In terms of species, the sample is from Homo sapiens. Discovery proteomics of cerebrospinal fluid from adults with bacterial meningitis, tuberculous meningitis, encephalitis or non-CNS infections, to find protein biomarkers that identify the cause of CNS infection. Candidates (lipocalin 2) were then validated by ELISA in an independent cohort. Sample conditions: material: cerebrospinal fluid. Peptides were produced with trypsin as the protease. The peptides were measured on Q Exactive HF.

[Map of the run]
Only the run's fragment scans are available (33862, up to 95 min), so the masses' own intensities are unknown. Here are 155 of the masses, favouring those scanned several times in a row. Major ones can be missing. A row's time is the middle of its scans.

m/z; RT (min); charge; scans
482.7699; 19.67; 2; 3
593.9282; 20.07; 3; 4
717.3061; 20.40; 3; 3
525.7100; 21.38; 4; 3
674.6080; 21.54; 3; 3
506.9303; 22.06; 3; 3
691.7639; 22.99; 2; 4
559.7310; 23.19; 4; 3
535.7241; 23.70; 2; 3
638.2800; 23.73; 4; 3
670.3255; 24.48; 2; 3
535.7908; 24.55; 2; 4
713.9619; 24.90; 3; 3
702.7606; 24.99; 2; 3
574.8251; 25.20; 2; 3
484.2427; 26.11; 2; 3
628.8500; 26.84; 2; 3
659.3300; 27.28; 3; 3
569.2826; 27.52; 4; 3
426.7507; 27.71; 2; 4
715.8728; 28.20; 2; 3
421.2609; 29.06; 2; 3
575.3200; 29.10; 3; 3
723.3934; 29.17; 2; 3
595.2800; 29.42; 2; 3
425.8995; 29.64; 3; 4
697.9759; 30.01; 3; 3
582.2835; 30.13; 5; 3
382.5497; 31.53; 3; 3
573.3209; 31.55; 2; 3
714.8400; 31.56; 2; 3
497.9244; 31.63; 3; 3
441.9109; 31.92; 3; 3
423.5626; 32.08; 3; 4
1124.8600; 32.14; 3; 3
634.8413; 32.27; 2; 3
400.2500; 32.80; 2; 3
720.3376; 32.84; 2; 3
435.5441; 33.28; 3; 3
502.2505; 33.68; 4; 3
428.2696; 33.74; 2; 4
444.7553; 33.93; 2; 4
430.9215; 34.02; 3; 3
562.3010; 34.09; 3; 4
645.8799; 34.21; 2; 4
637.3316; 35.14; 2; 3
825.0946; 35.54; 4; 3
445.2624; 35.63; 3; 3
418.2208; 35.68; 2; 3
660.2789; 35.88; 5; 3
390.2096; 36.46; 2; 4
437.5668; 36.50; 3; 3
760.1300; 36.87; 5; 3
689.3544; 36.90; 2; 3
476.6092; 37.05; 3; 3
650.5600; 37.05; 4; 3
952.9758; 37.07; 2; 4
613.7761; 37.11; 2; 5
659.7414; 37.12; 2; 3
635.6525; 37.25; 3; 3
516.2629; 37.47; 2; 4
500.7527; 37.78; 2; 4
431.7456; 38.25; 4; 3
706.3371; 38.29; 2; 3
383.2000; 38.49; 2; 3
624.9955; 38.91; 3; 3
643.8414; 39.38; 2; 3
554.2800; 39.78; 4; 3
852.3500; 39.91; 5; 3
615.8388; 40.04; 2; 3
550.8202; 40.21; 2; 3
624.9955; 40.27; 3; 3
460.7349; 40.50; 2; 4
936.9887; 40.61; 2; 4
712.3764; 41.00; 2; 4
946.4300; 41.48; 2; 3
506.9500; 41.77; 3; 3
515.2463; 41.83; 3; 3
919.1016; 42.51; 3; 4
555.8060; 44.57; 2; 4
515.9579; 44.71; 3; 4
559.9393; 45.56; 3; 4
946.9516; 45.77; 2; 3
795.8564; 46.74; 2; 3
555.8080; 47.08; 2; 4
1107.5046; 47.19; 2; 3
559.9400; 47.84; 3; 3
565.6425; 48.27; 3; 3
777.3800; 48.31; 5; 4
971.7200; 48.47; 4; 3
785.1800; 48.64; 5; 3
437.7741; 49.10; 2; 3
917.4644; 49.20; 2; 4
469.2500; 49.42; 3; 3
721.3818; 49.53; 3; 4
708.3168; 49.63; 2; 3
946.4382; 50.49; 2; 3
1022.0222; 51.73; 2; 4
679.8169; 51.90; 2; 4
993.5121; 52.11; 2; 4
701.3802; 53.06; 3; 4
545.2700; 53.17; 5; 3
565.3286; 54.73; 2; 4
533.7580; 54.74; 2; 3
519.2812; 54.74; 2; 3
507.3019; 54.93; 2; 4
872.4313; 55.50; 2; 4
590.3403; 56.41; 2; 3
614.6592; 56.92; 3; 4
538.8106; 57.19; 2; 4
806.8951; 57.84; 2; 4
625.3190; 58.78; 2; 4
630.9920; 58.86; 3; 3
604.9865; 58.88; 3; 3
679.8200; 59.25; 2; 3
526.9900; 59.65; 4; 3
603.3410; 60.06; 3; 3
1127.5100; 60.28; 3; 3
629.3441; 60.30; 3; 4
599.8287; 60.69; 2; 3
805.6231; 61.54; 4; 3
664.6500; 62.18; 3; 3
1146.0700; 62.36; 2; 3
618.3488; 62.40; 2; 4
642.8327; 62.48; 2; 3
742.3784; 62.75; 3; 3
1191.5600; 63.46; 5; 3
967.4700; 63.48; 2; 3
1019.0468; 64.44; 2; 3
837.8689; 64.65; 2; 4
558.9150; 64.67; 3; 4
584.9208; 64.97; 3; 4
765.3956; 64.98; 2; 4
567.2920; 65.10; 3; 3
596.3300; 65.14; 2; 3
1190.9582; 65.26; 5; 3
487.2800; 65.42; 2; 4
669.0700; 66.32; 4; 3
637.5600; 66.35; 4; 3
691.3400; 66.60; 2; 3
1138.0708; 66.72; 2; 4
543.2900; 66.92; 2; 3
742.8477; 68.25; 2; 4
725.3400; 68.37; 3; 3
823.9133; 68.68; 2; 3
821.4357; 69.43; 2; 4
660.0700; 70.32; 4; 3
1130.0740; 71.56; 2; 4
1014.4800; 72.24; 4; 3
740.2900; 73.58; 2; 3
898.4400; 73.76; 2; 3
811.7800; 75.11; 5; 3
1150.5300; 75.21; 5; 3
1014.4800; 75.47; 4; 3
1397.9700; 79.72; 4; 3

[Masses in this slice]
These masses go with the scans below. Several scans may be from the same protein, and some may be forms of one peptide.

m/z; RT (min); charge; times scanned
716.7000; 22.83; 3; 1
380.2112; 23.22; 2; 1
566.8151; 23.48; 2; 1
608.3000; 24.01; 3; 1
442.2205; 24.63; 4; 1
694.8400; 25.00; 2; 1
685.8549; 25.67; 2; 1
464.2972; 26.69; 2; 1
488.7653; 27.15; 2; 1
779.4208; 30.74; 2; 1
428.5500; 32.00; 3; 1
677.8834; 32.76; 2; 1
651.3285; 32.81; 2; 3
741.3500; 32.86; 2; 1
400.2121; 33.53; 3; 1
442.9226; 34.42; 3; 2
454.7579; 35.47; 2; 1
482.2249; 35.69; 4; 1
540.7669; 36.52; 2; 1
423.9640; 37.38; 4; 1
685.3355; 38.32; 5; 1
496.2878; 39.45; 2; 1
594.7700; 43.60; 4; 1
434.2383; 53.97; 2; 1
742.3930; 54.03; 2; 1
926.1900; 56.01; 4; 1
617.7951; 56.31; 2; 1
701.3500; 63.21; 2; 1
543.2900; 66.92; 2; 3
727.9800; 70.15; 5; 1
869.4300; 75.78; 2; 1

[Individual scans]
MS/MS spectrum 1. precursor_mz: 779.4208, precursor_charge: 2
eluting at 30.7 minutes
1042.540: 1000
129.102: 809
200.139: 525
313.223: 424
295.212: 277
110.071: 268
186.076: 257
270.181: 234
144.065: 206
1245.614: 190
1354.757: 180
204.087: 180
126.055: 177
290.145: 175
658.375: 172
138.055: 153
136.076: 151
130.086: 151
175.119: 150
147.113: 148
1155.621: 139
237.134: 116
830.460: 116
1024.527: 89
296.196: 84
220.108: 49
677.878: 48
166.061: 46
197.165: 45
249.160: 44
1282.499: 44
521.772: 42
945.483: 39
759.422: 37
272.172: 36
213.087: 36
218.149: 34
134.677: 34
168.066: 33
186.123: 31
Marked peaks:
147.113 → y1+
218.149 → y2+
658.375 → y6+
759.422 → y7+
830.460 → y8+
945.483 → y9+
1042.540 → y10+
521.772 → y10++
1155.621 → y11+
200.139 → b2+
313.223 → b3+
1024.527 → b10+
129.102 → y1-H2O+
130.086 → y1-NH3+
295.212 → b3-H2O+
296.196 → b3-NH3+
138.055 → ox HexNAc fragment
144.065 → ox HexNAc fragment
168.066 → ox HexNAc-2H2O
186.076 → ox HexNAc-H2O
204.087 → ox HexNAc
677.878 → Y0++
1354.757 → Y0+
213.087 → PD internal
Best candidate: AKLPDATPTELAK and O-linked sugar of composition HexNAc1 (+203.079 Da), position not fixed by the fragments (prob. 90%)

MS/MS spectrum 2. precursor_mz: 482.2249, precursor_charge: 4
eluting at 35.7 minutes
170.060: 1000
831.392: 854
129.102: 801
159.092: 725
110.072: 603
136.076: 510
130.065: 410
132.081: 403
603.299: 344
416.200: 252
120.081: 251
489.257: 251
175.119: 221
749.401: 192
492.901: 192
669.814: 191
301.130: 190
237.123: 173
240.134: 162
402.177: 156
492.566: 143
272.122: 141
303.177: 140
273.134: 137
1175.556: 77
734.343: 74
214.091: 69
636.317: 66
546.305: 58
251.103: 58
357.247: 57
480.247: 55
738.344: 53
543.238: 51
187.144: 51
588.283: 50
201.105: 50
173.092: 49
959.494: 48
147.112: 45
Marked peaks:
175.119 → y1+
303.177 → y2+
489.257 → y3+
603.299 → y4+
734.343 → y5+
831.392 → y6+
416.200 → y6++
959.494 → y7+
480.247 → y7++
1175.556 → y9+
588.283 → y9++
669.814 → y10++
738.344 → y11++
492.566 → y11+++
251.103 → YS internal
273.134 → YH-CO internal
301.130 → YH internal
402.177 → TYH internal
110.072 → immonium H
136.076 → immonium Y
159.092 → immonium W
492.901 → y11+++ M+1
Best candidate: WTYHYSEKPMNWQR (prob. 99%)

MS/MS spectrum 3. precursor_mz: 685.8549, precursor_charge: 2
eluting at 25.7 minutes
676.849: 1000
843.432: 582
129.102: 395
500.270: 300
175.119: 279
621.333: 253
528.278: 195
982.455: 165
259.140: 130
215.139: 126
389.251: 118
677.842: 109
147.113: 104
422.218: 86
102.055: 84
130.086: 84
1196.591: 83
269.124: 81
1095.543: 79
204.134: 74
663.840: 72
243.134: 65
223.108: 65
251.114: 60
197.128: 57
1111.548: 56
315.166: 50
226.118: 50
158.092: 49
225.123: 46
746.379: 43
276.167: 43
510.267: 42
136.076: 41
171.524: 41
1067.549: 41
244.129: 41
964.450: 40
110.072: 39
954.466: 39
Marked peaks:
175.119 → y1+
276.167 → y2+
389.251 → y3+
746.379 → y7+
843.432 → y8+
422.218 → y8++
500.270 → y9++
621.333 → y11++
243.134 → b2+
528.278 → b4+
982.455 → b9+
1095.543 → b10+
1196.591 → b11+
158.092 → y1-NH3+
259.140 → y2-NH3+
1111.548 → y10-NH3+
225.123 → b2-H2O+
510.267 → b4-H2O+
964.450 → b9-H2O+
102.055 → a1+
215.139 → a2+
954.466 → a9+
1067.549 → a10+
676.849 → precursor-H2O++
Best candidate: ELERPGGNEITR (prob. 99%)

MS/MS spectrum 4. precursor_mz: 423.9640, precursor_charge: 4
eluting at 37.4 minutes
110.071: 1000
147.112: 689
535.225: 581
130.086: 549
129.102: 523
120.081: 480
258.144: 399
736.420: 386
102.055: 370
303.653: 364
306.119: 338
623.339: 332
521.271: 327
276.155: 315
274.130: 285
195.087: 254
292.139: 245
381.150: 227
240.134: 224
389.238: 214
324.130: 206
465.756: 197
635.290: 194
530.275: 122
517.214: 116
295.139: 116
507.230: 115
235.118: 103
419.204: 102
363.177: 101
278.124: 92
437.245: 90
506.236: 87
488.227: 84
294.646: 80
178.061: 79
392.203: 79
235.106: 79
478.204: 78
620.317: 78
Marked peaks:
147.112 → y1+
276.155 → y2+
389.238 → y3+
623.339 → y5+
736.420 → y6+
437.245 → y7++
465.756 → y8++
530.275 → y9++
292.139 → b3+
363.177 → b4+
535.225 → b6+
129.102 → y1-H2O+
130.086 → y1-NH3+
258.144 → y2-H2O+
521.271 → y9-H2O++
274.130 → b3-H2O+
517.214 → b6-H2O+
507.230 → a6+
195.087 → GH internal
235.106 → SF internal
235.118 → PH internal
306.119 → EGH-H2O internal
324.130 → EGH internal
381.150 → HAGD internal
478.204 → PHAGD internal
102.055 → immonium E
110.071 → immonium H
120.081 → immonium F
Best candidate: GPHAGDVEGHLSFLEK (prob. 99%)

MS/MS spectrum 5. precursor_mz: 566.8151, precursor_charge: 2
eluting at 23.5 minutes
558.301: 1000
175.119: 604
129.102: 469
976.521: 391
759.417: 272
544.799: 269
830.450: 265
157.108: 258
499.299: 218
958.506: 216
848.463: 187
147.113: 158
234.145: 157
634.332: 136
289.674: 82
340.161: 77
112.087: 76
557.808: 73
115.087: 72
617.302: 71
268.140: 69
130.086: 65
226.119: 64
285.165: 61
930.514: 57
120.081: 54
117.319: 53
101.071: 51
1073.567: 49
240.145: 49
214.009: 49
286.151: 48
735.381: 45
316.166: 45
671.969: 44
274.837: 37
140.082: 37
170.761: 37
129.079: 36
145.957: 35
Marked peaks:
175.119 → y1+
634.332 → y5+
735.381 → y6+
848.463 → y7+
976.521 → y8+
285.165 → b2+
499.299 → b4+
759.417 → b6+
830.450 → b7+
958.506 → b8+
157.108 → y1-H2O+
286.151 → y2-NH3+
617.302 → y5-NH3+
268.140 → b2-NH3+
289.674 → b5-H2O++
930.514 → a8+
557.808 → precursor-H2O++
558.301 → precursor-NH3++
101.071 → immonium Q
112.087 → immonium R-NH3
Best candidate: RQLTPYAQR (prob. 99%)

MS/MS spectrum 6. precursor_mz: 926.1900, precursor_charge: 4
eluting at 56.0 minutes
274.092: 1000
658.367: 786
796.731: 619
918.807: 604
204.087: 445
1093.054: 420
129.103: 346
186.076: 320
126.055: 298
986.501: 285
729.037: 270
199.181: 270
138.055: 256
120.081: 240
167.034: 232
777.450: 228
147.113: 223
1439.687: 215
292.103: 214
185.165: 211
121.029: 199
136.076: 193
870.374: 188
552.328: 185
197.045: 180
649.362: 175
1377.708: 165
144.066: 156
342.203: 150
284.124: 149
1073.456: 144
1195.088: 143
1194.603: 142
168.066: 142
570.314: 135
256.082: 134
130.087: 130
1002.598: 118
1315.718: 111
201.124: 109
Marked peaks: nothing assigned
Best candidate: none found

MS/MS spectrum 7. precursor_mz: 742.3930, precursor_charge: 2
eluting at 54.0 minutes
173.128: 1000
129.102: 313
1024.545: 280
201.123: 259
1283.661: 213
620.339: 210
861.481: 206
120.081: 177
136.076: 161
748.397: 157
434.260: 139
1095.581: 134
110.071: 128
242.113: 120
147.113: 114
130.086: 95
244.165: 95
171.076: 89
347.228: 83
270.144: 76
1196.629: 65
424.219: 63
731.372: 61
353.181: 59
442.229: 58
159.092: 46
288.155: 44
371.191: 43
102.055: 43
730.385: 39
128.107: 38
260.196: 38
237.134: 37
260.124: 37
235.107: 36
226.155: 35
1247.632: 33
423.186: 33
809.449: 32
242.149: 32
Marked peaks:
147.113 → y1+
260.196 → y2+
347.228 → y3+
434.260 → y4+
620.339 → y5+
748.397 → y6+
861.481 → y7+
1024.545 → y8+
1095.581 → y9+
1196.629 → y10+
1283.661 → y11+
201.123 → b2+
288.155 → b3+
129.102 → y1-H2O+
130.086 → y1-NH3+
730.385 → y6-H2O+
731.372 → y6-NH3+
270.144 → b3-H2O+
371.191 → b4-H2O+
442.229 → b5-H2O+
173.128 → a2+
235.107 → AY internal
242.113 → STA-H2O internal
242.149 → LQ internal
260.124 → STA internal
423.186 → STAY internal
136.076 → immonium Y
159.092 → immonium W
Best candidate: SISTAYLQWSSLK (prob. 99%)

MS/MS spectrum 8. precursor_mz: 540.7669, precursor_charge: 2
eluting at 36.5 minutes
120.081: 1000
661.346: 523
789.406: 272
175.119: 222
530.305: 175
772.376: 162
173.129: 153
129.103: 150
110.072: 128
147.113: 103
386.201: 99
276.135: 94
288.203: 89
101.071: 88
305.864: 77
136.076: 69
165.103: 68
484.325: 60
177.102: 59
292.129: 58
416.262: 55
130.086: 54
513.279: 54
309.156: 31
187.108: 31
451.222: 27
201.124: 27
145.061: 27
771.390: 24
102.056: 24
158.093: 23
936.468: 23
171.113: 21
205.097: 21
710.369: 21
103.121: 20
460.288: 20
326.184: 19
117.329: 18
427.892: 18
Marked peaks:
175.119 → y1+
288.203 → y2+
416.262 → y3+
530.305 → y4+
661.346 → y5+
789.406 → y6+
936.468 → y7+
145.061 → b2+
292.129 → b3+
158.093 → y1-NH3+
513.279 → y4-NH3+
772.376 → y6-NH3+
177.102 → GF-CO internal
205.097 → GF internal
276.135 → FQ internal
101.071 → immonium Q
120.081 → immonium F
Best candidate: SGFQMNQLR (prob. 99%)

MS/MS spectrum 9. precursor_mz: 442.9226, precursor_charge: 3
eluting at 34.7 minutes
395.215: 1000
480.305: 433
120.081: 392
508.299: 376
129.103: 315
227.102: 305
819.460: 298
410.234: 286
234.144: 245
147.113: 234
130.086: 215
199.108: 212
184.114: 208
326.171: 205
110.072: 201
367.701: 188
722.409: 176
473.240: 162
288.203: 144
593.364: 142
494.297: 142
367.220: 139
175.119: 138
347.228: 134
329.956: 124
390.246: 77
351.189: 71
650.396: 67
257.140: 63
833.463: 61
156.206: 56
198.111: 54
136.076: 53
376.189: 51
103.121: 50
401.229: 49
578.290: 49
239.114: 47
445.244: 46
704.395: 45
Marked peaks:
147.113 → y1+
234.144 → y2+
347.228 → y3+
494.297 → y4+
593.364 → y5+
722.409 → y6+
819.460 → y7+
410.234 → y7++
395.215 → b3+
198.111 → b3++
508.299 → b4+
367.701 → b6++
833.463 → b7+
129.103 → y1-H2O+
130.086 → y1-NH3+
704.395 → y6-H2O+
401.229 → y7-H2O++
367.220 → a3+
480.305 → a4+
199.108 → PE-CO internal
227.102 → PE internal
239.114 → TH internal
326.171 → PEV internal
376.189 → EVF internal
473.240 → PEVF internal
110.072 → immonium H
120.081 → immonium F
Best candidate: RTHLPEVFLSK (prob. 99%)

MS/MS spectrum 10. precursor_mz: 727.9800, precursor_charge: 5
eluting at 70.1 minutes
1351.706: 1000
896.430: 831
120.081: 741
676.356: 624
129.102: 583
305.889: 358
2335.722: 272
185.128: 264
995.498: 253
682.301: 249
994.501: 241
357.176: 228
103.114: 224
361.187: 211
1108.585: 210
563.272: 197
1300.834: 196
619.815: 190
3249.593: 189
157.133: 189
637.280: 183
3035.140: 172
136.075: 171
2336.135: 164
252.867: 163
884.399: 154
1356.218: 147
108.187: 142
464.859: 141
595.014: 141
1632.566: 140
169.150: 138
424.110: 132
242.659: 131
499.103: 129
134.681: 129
Marked peaks:
682.301 → y5+
896.430 → y7+
995.498 → y8+
1108.585 → y9+
563.272 → b10++
619.815 → b11++
1351.706 → b12+
676.356 → b12++
994.501 → b18++
157.133 → LA-CO internal
185.128 → LA internal
357.176 → LNE internal
637.280 → PPPSEE internal
120.081 → immonium F
Best candidate: SGNTFRPEVHLLPPPSEELALNELVTLTC[+119.0041]LAR (prob. 35%)

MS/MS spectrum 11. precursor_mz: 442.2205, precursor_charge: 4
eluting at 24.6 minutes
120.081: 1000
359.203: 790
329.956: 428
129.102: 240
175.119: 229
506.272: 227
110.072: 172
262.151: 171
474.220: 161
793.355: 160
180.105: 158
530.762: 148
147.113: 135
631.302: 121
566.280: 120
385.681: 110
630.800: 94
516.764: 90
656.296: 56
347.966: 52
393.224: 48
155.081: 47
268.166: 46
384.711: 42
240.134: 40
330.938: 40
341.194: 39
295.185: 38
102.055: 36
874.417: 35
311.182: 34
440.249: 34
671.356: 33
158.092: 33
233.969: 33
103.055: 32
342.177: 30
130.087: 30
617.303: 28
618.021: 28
Marked peaks:
175.119 → y1+
262.151 → y2+
359.203 → y3+
180.105 → y3++
506.272 → y4+
656.296 → b6+
793.355 → b7+
474.220 → b9++
530.762 → b10++
566.280 → b11++
630.800 → b12++
158.092 → y1-NH3+
341.194 → y3-H2O+
342.177 → y3-NH3+
617.303 → y5-H2O+
240.134 → b2-H2O+
155.081 → PG internal
268.166 → PGI internal
102.055 → immonium E
110.072 → immonium H
120.081 → immonium F
631.302 → b12++ M+1
Best candidate: KESSSHHPGIAEFPSR (prob. 99%)

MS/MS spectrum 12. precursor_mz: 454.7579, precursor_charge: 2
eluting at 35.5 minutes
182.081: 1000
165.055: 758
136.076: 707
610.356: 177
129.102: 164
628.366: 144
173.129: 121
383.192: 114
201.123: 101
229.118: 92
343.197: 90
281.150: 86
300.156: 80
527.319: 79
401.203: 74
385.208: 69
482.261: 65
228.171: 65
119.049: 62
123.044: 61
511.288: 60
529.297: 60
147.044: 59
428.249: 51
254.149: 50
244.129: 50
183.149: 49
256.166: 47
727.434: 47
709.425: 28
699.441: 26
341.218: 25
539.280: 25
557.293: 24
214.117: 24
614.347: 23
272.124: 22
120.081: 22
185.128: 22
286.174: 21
Marked peaks:
182.081 → y1+
281.150 → y2+
228.171 → b2+
343.197 → b3+
527.319 → b5+
628.366 → b6+
727.434 → b7+
610.356 → b6-H2O+
709.425 → b7-H2O+
699.441 → a7+
173.129 → TV-CO internal
185.128 → LA internal
201.123 → TV internal
229.118 → DL internal
244.129 → KD internal
286.174 → LAT internal
300.156 → DLA internal
401.203 → DLAT internal
428.249 → KDLA internal
136.076 → immonium Y
Best candidate: VKDLATVY (prob. 98%)

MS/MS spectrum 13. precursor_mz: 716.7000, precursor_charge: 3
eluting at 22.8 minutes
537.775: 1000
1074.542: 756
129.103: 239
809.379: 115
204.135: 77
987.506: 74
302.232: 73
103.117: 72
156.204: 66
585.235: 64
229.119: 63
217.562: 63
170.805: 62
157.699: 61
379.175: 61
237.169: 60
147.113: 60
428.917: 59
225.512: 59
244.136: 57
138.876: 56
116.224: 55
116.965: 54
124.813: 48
Marked peaks:
147.113 → y1+
129.103 → y1-H2O+
809.379 → y14-NH3++
1074.542 → precursor++
Best candidate: FLRPSDDEELSFHSKGRK (prob. 25%)

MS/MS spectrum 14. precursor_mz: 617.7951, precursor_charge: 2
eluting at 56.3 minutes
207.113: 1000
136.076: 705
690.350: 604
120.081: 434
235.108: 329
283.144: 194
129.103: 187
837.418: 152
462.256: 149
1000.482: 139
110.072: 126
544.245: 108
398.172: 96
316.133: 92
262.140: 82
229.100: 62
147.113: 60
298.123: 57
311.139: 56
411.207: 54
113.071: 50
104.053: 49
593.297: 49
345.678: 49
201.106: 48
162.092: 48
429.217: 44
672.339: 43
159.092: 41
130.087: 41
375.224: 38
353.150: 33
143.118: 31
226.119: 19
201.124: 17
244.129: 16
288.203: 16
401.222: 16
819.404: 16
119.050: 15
Marked peaks:
147.113 → y1+
262.140 → y2+
375.224 → y3+
462.256 → y4+
593.297 → y5+
690.350 → y6+
345.678 → y6++
837.418 → y7+
1000.482 → y8+
235.108 → b2+
398.172 → b3+
129.103 → y1-H2O+
130.087 → y1-NH3+
244.129 → y2-H2O+
672.339 → y6-H2O+
819.404 → y7-H2O+
207.113 → a2+
201.106 → PM-CO internal
201.124 → SI internal
229.100 → PM internal
283.144 → FY-CO internal
298.123 → PMS-H2O internal
311.139 → FY internal
316.133 → PMS internal
429.217 → PMSI internal
544.245 → PMSID internal
104.053 → immonium M
120.081 → immonium F
136.076 → immonium Y
Best candidate: SFYFPMSIDK (prob. 99%)

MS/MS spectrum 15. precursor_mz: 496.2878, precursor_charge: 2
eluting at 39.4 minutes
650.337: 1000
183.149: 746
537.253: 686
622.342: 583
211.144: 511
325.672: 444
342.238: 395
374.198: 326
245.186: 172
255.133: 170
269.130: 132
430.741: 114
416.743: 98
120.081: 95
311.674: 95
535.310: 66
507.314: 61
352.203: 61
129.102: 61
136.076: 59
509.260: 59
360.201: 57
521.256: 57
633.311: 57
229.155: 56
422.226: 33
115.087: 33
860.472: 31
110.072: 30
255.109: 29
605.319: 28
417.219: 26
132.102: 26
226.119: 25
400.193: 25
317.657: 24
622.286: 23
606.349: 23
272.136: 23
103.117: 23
Marked peaks:
132.102 → y1+
245.186 → y2+
342.238 → y3+
272.136 → b2+
400.193 → b3+
537.253 → b4+
269.130 → b4++
650.337 → b5+
325.672 → b5++
374.198 → b6++
860.472 → b7+
430.741 → b7++
255.109 → b2-NH3+
633.311 → b5-NH3+
422.226 → b7-NH3++
509.260 → a4+
622.342 → a5+
183.149 → LP-CO internal
211.144 → LP internal
535.310 → RQHL internal
110.072 → immonium H
Best candidate: DRQHLPLI (prob. 99%)

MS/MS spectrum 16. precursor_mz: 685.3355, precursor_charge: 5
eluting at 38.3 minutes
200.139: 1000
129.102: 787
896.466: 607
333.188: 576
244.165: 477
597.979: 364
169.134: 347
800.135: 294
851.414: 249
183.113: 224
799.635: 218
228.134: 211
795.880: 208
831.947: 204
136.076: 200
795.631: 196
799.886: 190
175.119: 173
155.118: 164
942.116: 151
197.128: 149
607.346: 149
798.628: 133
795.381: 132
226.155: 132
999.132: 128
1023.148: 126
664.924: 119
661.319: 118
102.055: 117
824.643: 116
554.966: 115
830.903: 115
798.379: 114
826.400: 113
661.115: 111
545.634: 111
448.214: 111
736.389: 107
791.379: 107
Marked peaks:
175.119 → y1+
851.414 → y14++
228.134 → b2+
942.116 → b24+++
200.139 → a2+
102.055 → immonium E
136.076 → immonium Y
Best candidate: NLNEKDYELLCLDGTRKP[+15.9949]VEEYANCHLAR (prob. 15%); alternatively NLNEKDYELLCLDGTRKPVEEYANCH[+15.9949]LAR (prob. 10%)
These differ only in where the modification sits.

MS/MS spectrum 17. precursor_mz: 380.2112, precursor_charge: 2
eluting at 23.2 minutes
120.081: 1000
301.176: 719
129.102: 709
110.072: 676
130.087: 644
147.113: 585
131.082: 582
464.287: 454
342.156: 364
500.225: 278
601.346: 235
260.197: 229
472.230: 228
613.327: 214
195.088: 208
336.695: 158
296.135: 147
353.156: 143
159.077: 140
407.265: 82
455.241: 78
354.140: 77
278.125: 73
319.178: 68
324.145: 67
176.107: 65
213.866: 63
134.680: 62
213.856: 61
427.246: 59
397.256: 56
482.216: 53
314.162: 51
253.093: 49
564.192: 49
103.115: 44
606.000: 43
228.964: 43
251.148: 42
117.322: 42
Marked peaks:
147.113 → y1+
260.197 → y2+
407.265 → y3+
464.287 → y4+
601.346 → y5+
301.176 → y5++
336.695 → y6++
159.077 → b2+
296.135 → b3+
353.156 → b4+
500.225 → b5+
129.102 → y1-H2O+
130.087 → y1-NH3+
278.125 → b3-H2O+
482.216 → b5-H2O+
131.082 → a2+
472.230 → a5+
195.088 → HG internal
342.156 → HGF internal
455.241 → HGFL internal
110.072 → immonium H
120.081 → immonium F
Best candidate: SAHGFLK (prob. 99%)

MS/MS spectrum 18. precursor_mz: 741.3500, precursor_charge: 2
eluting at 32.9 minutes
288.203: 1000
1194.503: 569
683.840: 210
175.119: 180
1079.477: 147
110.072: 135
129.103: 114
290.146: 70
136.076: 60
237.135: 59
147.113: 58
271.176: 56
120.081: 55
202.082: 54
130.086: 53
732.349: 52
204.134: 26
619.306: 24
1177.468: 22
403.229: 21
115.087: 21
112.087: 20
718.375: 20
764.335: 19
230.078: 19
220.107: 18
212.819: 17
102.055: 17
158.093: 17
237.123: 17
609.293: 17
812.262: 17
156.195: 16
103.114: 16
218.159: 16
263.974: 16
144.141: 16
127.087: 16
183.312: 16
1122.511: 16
Marked peaks:
175.119 → y1+
288.203 → y2+
403.229 → y3+
619.306 → y5+
718.375 → y6+
683.840 → y11++
230.078 → b2+
764.335 → b6+
1079.477 → b9+
1194.503 → b10+
158.093 → y1-NH3+
271.176 → y2-NH3+
1177.468 → b10-NH3+
202.082 → a2+
732.349 → precursor-H2O++
102.055 → immonium E
112.087 → immonium R-NH3
136.076 → immonium Y
Best candidate: DNTYNRVSEDLR (prob. 99%)

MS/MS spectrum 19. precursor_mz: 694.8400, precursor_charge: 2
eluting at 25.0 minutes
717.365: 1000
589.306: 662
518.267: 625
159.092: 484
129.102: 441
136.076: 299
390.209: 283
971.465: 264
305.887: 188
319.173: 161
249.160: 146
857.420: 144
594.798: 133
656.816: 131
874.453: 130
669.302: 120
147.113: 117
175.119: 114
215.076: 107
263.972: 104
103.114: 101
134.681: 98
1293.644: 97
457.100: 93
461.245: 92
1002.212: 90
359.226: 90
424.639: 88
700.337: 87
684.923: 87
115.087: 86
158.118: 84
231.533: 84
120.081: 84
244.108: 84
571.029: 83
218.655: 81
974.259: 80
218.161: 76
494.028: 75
Marked peaks: nothing assigned
Best candidate: unidentified

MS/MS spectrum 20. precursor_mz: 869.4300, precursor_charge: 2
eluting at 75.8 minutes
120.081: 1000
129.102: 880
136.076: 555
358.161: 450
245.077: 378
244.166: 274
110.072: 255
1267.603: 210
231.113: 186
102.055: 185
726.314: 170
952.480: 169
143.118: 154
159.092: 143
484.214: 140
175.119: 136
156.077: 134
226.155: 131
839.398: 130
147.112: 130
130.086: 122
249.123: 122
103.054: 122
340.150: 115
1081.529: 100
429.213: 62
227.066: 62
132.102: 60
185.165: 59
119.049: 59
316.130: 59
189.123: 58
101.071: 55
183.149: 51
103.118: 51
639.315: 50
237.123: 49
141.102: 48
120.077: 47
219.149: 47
Marked peaks:
156.077 → y1+
484.214 → y4+
726.314 → y6+
839.398 → y7+
952.480 → y8+
1081.529 → y9+
1267.603 → y10+
245.077 → b2+
358.161 → b3+
227.066 → b2-H2O+
340.150 → b3-H2O+
639.315 → b5-H2O+
102.055 → a1+
429.213 → IWE internal
101.071 → immonium Q
110.072 → immonium H
159.092 → immonium W
Best candidate: EDLIWELLNQAQEH (prob. 99%)

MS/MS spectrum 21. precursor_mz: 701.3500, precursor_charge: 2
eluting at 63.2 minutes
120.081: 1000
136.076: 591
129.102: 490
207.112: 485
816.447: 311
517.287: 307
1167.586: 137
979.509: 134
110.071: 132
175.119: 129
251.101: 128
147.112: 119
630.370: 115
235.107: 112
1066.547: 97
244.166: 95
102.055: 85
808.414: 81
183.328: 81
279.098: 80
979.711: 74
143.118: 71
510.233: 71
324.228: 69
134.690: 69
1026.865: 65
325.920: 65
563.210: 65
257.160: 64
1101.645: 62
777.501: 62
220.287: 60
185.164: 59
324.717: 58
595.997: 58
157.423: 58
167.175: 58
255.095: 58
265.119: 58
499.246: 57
Marked peaks:
175.119 → y1+
517.287 → y4+
630.370 → y5+
816.447 → y6+
979.509 → y7+
1066.547 → y8+
1167.586 → y9+
235.107 → b2+
257.160 → y2-NH3+
207.112 → a2+
251.101 → SY internal
120.081 → immonium F
136.076 → immonium Y
Best candidate: SFTSYWIGWVR (prob. 99%)

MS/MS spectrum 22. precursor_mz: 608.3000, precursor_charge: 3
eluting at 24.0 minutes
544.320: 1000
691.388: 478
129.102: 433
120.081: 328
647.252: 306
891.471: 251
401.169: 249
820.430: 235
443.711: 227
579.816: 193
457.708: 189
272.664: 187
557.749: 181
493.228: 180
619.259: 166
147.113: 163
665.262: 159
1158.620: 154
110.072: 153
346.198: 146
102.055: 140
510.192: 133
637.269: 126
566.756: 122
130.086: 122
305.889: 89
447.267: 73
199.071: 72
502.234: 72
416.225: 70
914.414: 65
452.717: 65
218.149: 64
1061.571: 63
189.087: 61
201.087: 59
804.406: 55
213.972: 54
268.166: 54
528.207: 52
Marked peaks:
147.113 → y1+
447.267 → y4+
544.320 → y5+
272.664 → y5++
691.388 → y6+
346.198 → y6++
820.430 → y7+
891.471 → y8+
1061.571 → y10+
1158.620 → y11+
579.816 → y11++
528.207 → b5+
665.262 → b6+
502.234 → b10++
566.756 → b11++
129.102 → y1-H2O+
130.086 → y1-NH3+
199.071 → b2-H2O+
510.192 → b5-H2O+
647.252 → b6-H2O+
401.169 → b8-H2O++
914.414 → b9-H2O+
457.708 → b9-H2O++
493.228 → b10-H2O++
557.749 → b11-H2O++
102.055 → a1+
189.087 → a2+
637.269 → a6+
201.087 → AE internal
268.166 → PGI internal
110.072 → immonium H
120.081 → immonium F
Best candidate: ESSSHHPGIAEFPSRGK (prob. 99%)

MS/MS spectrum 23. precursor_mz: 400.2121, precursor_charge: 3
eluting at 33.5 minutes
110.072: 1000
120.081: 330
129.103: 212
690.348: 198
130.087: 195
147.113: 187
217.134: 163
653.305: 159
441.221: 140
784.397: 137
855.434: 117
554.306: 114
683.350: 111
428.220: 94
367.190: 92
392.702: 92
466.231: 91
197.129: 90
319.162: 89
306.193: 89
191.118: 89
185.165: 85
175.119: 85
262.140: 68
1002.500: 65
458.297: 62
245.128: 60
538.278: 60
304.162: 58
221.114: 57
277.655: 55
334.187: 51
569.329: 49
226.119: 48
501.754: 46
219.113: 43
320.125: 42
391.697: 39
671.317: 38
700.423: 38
Marked peaks:
175.119 → y1+
304.162 → y2+
441.221 → y3+
221.114 → y3++
554.306 → y4+
277.655 → y4++
683.350 → y5+
784.397 → y6+
392.702 → y6++
855.434 → y7+
428.220 → y7++
1002.500 → y8+
501.754 → y8++
367.190 → y9+++
197.129 → b2+
191.118 → FA-CO internal
217.134 → PF-CO internal
219.113 → FA internal
245.128 → PF internal
110.072 → immonium H
120.081 → immonium F
Best candidate: VPFATELHER (prob. 99%)

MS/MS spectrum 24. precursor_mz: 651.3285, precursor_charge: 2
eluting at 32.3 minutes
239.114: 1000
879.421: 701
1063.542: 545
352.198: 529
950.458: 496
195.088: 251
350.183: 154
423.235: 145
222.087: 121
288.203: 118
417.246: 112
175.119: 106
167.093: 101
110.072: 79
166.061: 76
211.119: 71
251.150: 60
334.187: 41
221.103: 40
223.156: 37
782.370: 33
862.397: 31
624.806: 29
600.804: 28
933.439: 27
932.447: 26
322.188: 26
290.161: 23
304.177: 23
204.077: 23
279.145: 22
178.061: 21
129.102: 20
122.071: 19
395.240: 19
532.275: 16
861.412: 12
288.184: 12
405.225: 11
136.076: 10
Marked peaks:
175.119 → y1+
288.203 → y2+
417.246 → y3+
532.275 → y4+
782.370 → y6+
879.421 → y7+
950.458 → y8+
1063.542 → y9+
600.804 → y10++
239.114 → b2+
352.198 → b3+
423.235 → b4+
861.412 → y7-H2O+
862.397 → y7-NH3+
932.447 → y8-H2O+
933.439 → y8-NH3+
221.103 → b2-H2O+
334.187 → b3-H2O+
405.225 → b4-H2O+
211.119 → a2+
395.240 → a4+
223.156 → HL-CO internal
251.150 → HL internal
322.188 → HLA internal
110.072 → immonium H
136.076 → immonium Y
Best candidate: THLAPYSDELR (prob. 99%)

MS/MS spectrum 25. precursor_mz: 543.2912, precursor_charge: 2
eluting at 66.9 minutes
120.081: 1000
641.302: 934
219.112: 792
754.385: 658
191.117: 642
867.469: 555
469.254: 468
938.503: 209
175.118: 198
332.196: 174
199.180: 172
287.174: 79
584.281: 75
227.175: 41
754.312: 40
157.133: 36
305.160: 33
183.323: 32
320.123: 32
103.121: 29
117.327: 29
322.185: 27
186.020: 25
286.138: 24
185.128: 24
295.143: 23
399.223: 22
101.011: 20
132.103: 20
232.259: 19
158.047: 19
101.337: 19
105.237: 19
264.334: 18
Marked peaks:
175.118 → y1+
322.185 → y2+
469.254 → y3+
584.281 → y4+
641.302 → y5+
754.385 → y6+
867.469 → y7+
938.503 → y8+
219.112 → b2+
332.196 → b3+
305.160 → y2-NH3+
191.117 → a2+
157.133 → AL-CO internal
185.128 → AL internal
199.180 → LL-CO internal
227.175 → LL internal
286.138 → LGD internal
295.143 → FF internal
320.123 → GDF internal
399.223 → LLGD internal
120.081 → immonium F
Best candidate: FALLGDFFR (prob. 99%)

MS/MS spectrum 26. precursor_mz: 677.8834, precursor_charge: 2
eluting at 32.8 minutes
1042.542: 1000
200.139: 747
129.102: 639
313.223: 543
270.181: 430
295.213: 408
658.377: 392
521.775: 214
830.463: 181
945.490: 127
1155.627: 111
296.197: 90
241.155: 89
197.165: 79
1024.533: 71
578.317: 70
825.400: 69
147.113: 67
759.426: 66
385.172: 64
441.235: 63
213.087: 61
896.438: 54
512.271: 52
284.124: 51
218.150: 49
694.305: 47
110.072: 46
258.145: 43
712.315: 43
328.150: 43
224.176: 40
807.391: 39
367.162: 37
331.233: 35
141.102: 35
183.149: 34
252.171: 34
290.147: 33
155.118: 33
Marked peaks:
147.113 → y1+
218.150 → y2+
331.233 → y3+
658.377 → y6+
759.426 → y7+
830.463 → y8+
945.490 → y9+
1042.542 → y10+
521.775 → y10++
1155.627 → y11+
578.317 → y11++
200.139 → b2+
313.223 → b3+
1024.533 → b10+
129.102 → y1-H2O+
295.213 → b3-H2O+
296.197 → b3-NH3+
213.087 → PD internal
284.124 → PDA internal
328.150 → PTE internal
385.172 → PDAT internal
441.235 → PTEL internal
512.271 → PTELA internal
Best candidate: AKLPDATPTELAK (prob. 99%)

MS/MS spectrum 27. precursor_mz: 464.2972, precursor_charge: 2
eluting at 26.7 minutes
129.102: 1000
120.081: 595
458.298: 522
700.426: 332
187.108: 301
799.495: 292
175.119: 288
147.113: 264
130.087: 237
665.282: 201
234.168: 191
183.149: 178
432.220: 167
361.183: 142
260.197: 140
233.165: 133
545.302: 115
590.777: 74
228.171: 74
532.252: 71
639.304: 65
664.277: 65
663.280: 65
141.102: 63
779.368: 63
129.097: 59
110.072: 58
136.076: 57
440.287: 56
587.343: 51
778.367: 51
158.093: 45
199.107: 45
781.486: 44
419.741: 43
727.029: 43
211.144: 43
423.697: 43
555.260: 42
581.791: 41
Marked peaks:
147.113 → y1+
260.197 → y2+
458.298 → y4+
587.343 → y5+
700.426 → y6+
799.495 → y7+
228.171 → b2+
781.486 → b7+
129.102 → y1-H2O+
130.087 → y1-NH3+
440.287 → y4-H2O+
211.144 → b2-NH3+
Best candidate: KVLEPTLK (prob. 99%)

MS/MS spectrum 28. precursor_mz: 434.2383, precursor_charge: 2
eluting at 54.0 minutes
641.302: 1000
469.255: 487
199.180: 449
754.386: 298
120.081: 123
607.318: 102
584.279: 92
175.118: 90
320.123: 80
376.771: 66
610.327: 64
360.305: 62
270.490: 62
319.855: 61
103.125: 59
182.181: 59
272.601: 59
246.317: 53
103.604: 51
Relative to scan 25, this peptide measures about 218.11 Da lighter. Shared peaks include that scan's y1+, y3+, y4+, y5+ and y6+.
Marked peaks:
175.118 → y1+
469.255 → y3+
584.279 → y4+
641.302 → y5+
754.386 → y6+
199.180 → a2+
320.123 → GDF internal
120.081 → immonium F
Best candidate: LLGDFFR (prob. 99%)

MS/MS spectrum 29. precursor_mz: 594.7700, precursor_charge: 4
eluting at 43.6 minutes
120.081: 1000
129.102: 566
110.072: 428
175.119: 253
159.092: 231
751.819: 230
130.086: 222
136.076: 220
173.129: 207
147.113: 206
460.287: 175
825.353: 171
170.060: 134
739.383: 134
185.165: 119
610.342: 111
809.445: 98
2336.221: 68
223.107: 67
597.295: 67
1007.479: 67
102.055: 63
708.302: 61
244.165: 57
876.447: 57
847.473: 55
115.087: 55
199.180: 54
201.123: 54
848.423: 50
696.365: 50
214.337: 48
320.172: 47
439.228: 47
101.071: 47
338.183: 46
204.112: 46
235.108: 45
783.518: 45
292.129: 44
Marked peaks:
175.119 → y1+
610.342 → y5+
739.383 → y6+
876.447 → y7+
1007.479 → y8+
597.295 → y10++
708.302 → y11++
751.819 → y12++
825.353 → y13++
235.108 → FS internal
101.071 → immonium Q
102.055 → immonium E
110.072 → immonium H
120.081 → immonium F
159.092 → immonium W
Best candidate: WQQGNIFSC[+119.0041]SVMHEALHNR (prob. 40%)

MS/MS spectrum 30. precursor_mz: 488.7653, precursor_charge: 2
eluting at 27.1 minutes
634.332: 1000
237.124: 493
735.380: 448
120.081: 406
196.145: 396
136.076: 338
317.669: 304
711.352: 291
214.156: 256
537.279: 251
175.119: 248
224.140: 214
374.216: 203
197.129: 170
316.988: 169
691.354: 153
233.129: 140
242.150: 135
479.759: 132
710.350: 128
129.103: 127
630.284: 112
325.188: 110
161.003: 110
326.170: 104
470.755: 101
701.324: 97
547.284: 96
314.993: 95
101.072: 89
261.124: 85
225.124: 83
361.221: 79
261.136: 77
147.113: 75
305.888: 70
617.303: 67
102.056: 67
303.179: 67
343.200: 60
Compared with scan 5, this peptide measures about 156.10 Da lighter. Shared peaks include that scan's y1+, y5+ and y6+. Moved by the same mass: that scan's b4+ to 343.200 (b3+ here).
Marked peaks:
175.119 → y1+
303.179 → y2+
374.216 → y3+
537.279 → y4+
634.332 → y5+
317.669 → y5++
735.380 → y6+
242.150 → b2+
343.200 → b3+
617.303 → y5-NH3+
224.140 → b2-H2O+
225.124 → b2-NH3+
325.188 → b3-H2O+
326.170 → b3-NH3+
101.072 → a1+
214.156 → a2+
479.759 → precursor-H2O++
233.129 → PY-CO internal
261.124 → PY internal
136.076 → immonium Y
Best candidate: QLTPYAQR (prob. 99%)

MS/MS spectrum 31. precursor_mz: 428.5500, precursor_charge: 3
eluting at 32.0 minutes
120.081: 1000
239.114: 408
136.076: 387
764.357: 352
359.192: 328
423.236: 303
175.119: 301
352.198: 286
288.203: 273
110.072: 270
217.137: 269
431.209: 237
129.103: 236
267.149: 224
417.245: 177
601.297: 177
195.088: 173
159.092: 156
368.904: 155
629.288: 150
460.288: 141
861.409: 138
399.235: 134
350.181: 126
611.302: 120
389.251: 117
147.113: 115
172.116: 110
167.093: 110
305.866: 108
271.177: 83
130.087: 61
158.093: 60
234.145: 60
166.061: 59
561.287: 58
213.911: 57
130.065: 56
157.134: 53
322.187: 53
Relative to scan 24, this peptide measures about 18.01 Da lighter. Shared peaks include scan 24's b2+, b3+, b4+, y1+, y2+ and y3+. Moved by the same mass: scan 24's y6+ to 764.357, y7+ to 861.409.
Marked peaks:
175.119 → y1+
288.203 → y2+
417.245 → y3+
601.297 → y5+
764.357 → y6+
861.409 → y7+
431.209 → y7++
239.114 → b2+
352.198 → b3+
423.236 → b4+
158.093 → y1-NH3+
271.177 → y2-NH3+
399.235 → y3-H2O+
322.187 → HLA internal
110.072 → immonium H
136.076 → immonium Y
Best candidate: THLAPYSD(-h2o)ELR (prob. 55%); alternatively THLAPYS(-h2o)DELR (prob. 30%)
These differ only in where the modification sits.

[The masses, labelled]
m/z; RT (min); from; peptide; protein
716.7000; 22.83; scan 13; FLRPSDDEELSFHSKGRK (only a guess); -
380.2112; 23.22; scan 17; SAHGFLK; TF
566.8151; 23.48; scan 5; RQLTPYAQR; APOA4
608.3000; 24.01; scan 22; ESSSHHPGIAEFPSRGK; FGA
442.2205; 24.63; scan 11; KESSSHHPGIAEFPSR; FGA
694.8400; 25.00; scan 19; unknown; -
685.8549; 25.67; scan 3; ELERPGGNEITR; FGA
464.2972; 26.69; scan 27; KVLEPTLK; GC
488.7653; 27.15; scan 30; QLTPYAQR; APOA4
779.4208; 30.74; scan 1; AKLPDATPTELAK with O-linked sugar of composition HexNAc1 (+203.079 Da) (unlocalised); GC
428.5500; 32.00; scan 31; THLAPYSD(-h2o)ELR (site uncertain); APOA1
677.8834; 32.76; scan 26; AKLPDATPTELAK; GC
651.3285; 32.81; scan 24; THLAPYSDELR; APOA1
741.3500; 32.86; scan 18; DNTYNRVSEDLR; FGA
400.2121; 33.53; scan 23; VPFATELHER; APOA4
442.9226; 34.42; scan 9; RTHLPEVFLSK; GC
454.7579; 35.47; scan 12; VKDLATVY; APOA1
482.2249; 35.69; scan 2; WTYHYSEKPMNWQR; SELL
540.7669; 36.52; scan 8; SGFQMNQLR; TF
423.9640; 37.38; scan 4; GPHAGDVEGHLSFLEK; APOA4
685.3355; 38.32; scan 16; NLNEKDYELLCLDGTRKP[+15.9949]VEEYANCHLAR (only a guess); TF, if the peptide is right
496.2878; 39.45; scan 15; DRQHLPLI; FGA
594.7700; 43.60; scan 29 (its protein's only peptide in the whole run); WQQGNIFSC[+119.0041]SVMHEALHNR (only a guess); IGHG3, if the peptide is right (rests on one peptide)
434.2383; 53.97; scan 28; LLGDFFR; CAMP
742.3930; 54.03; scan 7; SISTAYLQWSSLK; IGHV5-51 (or a close relative)
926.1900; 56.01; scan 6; unknown; -
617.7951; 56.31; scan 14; SFYFPMSIDK; F13B
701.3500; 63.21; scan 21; SFTSYWIGWVR; IGHV5-51
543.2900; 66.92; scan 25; FALLGDFFR; CAMP
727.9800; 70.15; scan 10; SGNTFRPEVHLLPPPSEELALNELVTLTC[+119.0041]LAR (only a guess); Immunoglobulin alpha-2 heavy chain (P0DOX2) (or a close relative), if the peptide is right
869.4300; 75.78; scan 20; EDLIWELLNQAQEH; TF

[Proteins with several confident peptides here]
- Scans 1, 9, 26 and 27: 3 peptides of Vitamin D-binding protein (GC, P02774). These scans cover residues 353-370 and 428-440 of its 474 residues.
- Scans 3, 11, 15, 18 and 22: 5 peptides of Fibrinogen alpha chain (FGA, P02671). These scans cover residues 124-135, 217-224, 260-271 and 558-575 of its 866 residues.
- Scans 4, 5, 23 and 30: 4 peptides of Apolipoprotein A-IV (APOA4, P06727). These scans cover residues 81-90, 155-163 and 330-345 of its 396 residues.
- Scans 7 and 21: 2 peptides of Immunoglobulin heavy variable 5-51 (IGHV5-51, A0A0C4DH38). These scans cover residues 47-57 and 94-106 of its 117 residues. 1 of the peptides could also come from a close relative.
- Scans 8, 17 and 20: 3 peptides of Serotransferrin (TF, P02787). These scans cover residues 124-132, 279-292 and 317-323 of its 698 residues. Scan 16 may belong here too.
- Scans 12, 24 and 31: 2 peptides of Apolipoprotein A-I (APOA1, P02647). These scans cover residues 35-42 and 185-195 of its 267 residues.
- Scans 25 and 28: 2 peptides of Cathelicidin antimicrobial peptide (CAMP, P49913). These scans cover residues 132-140 of its 170 residues.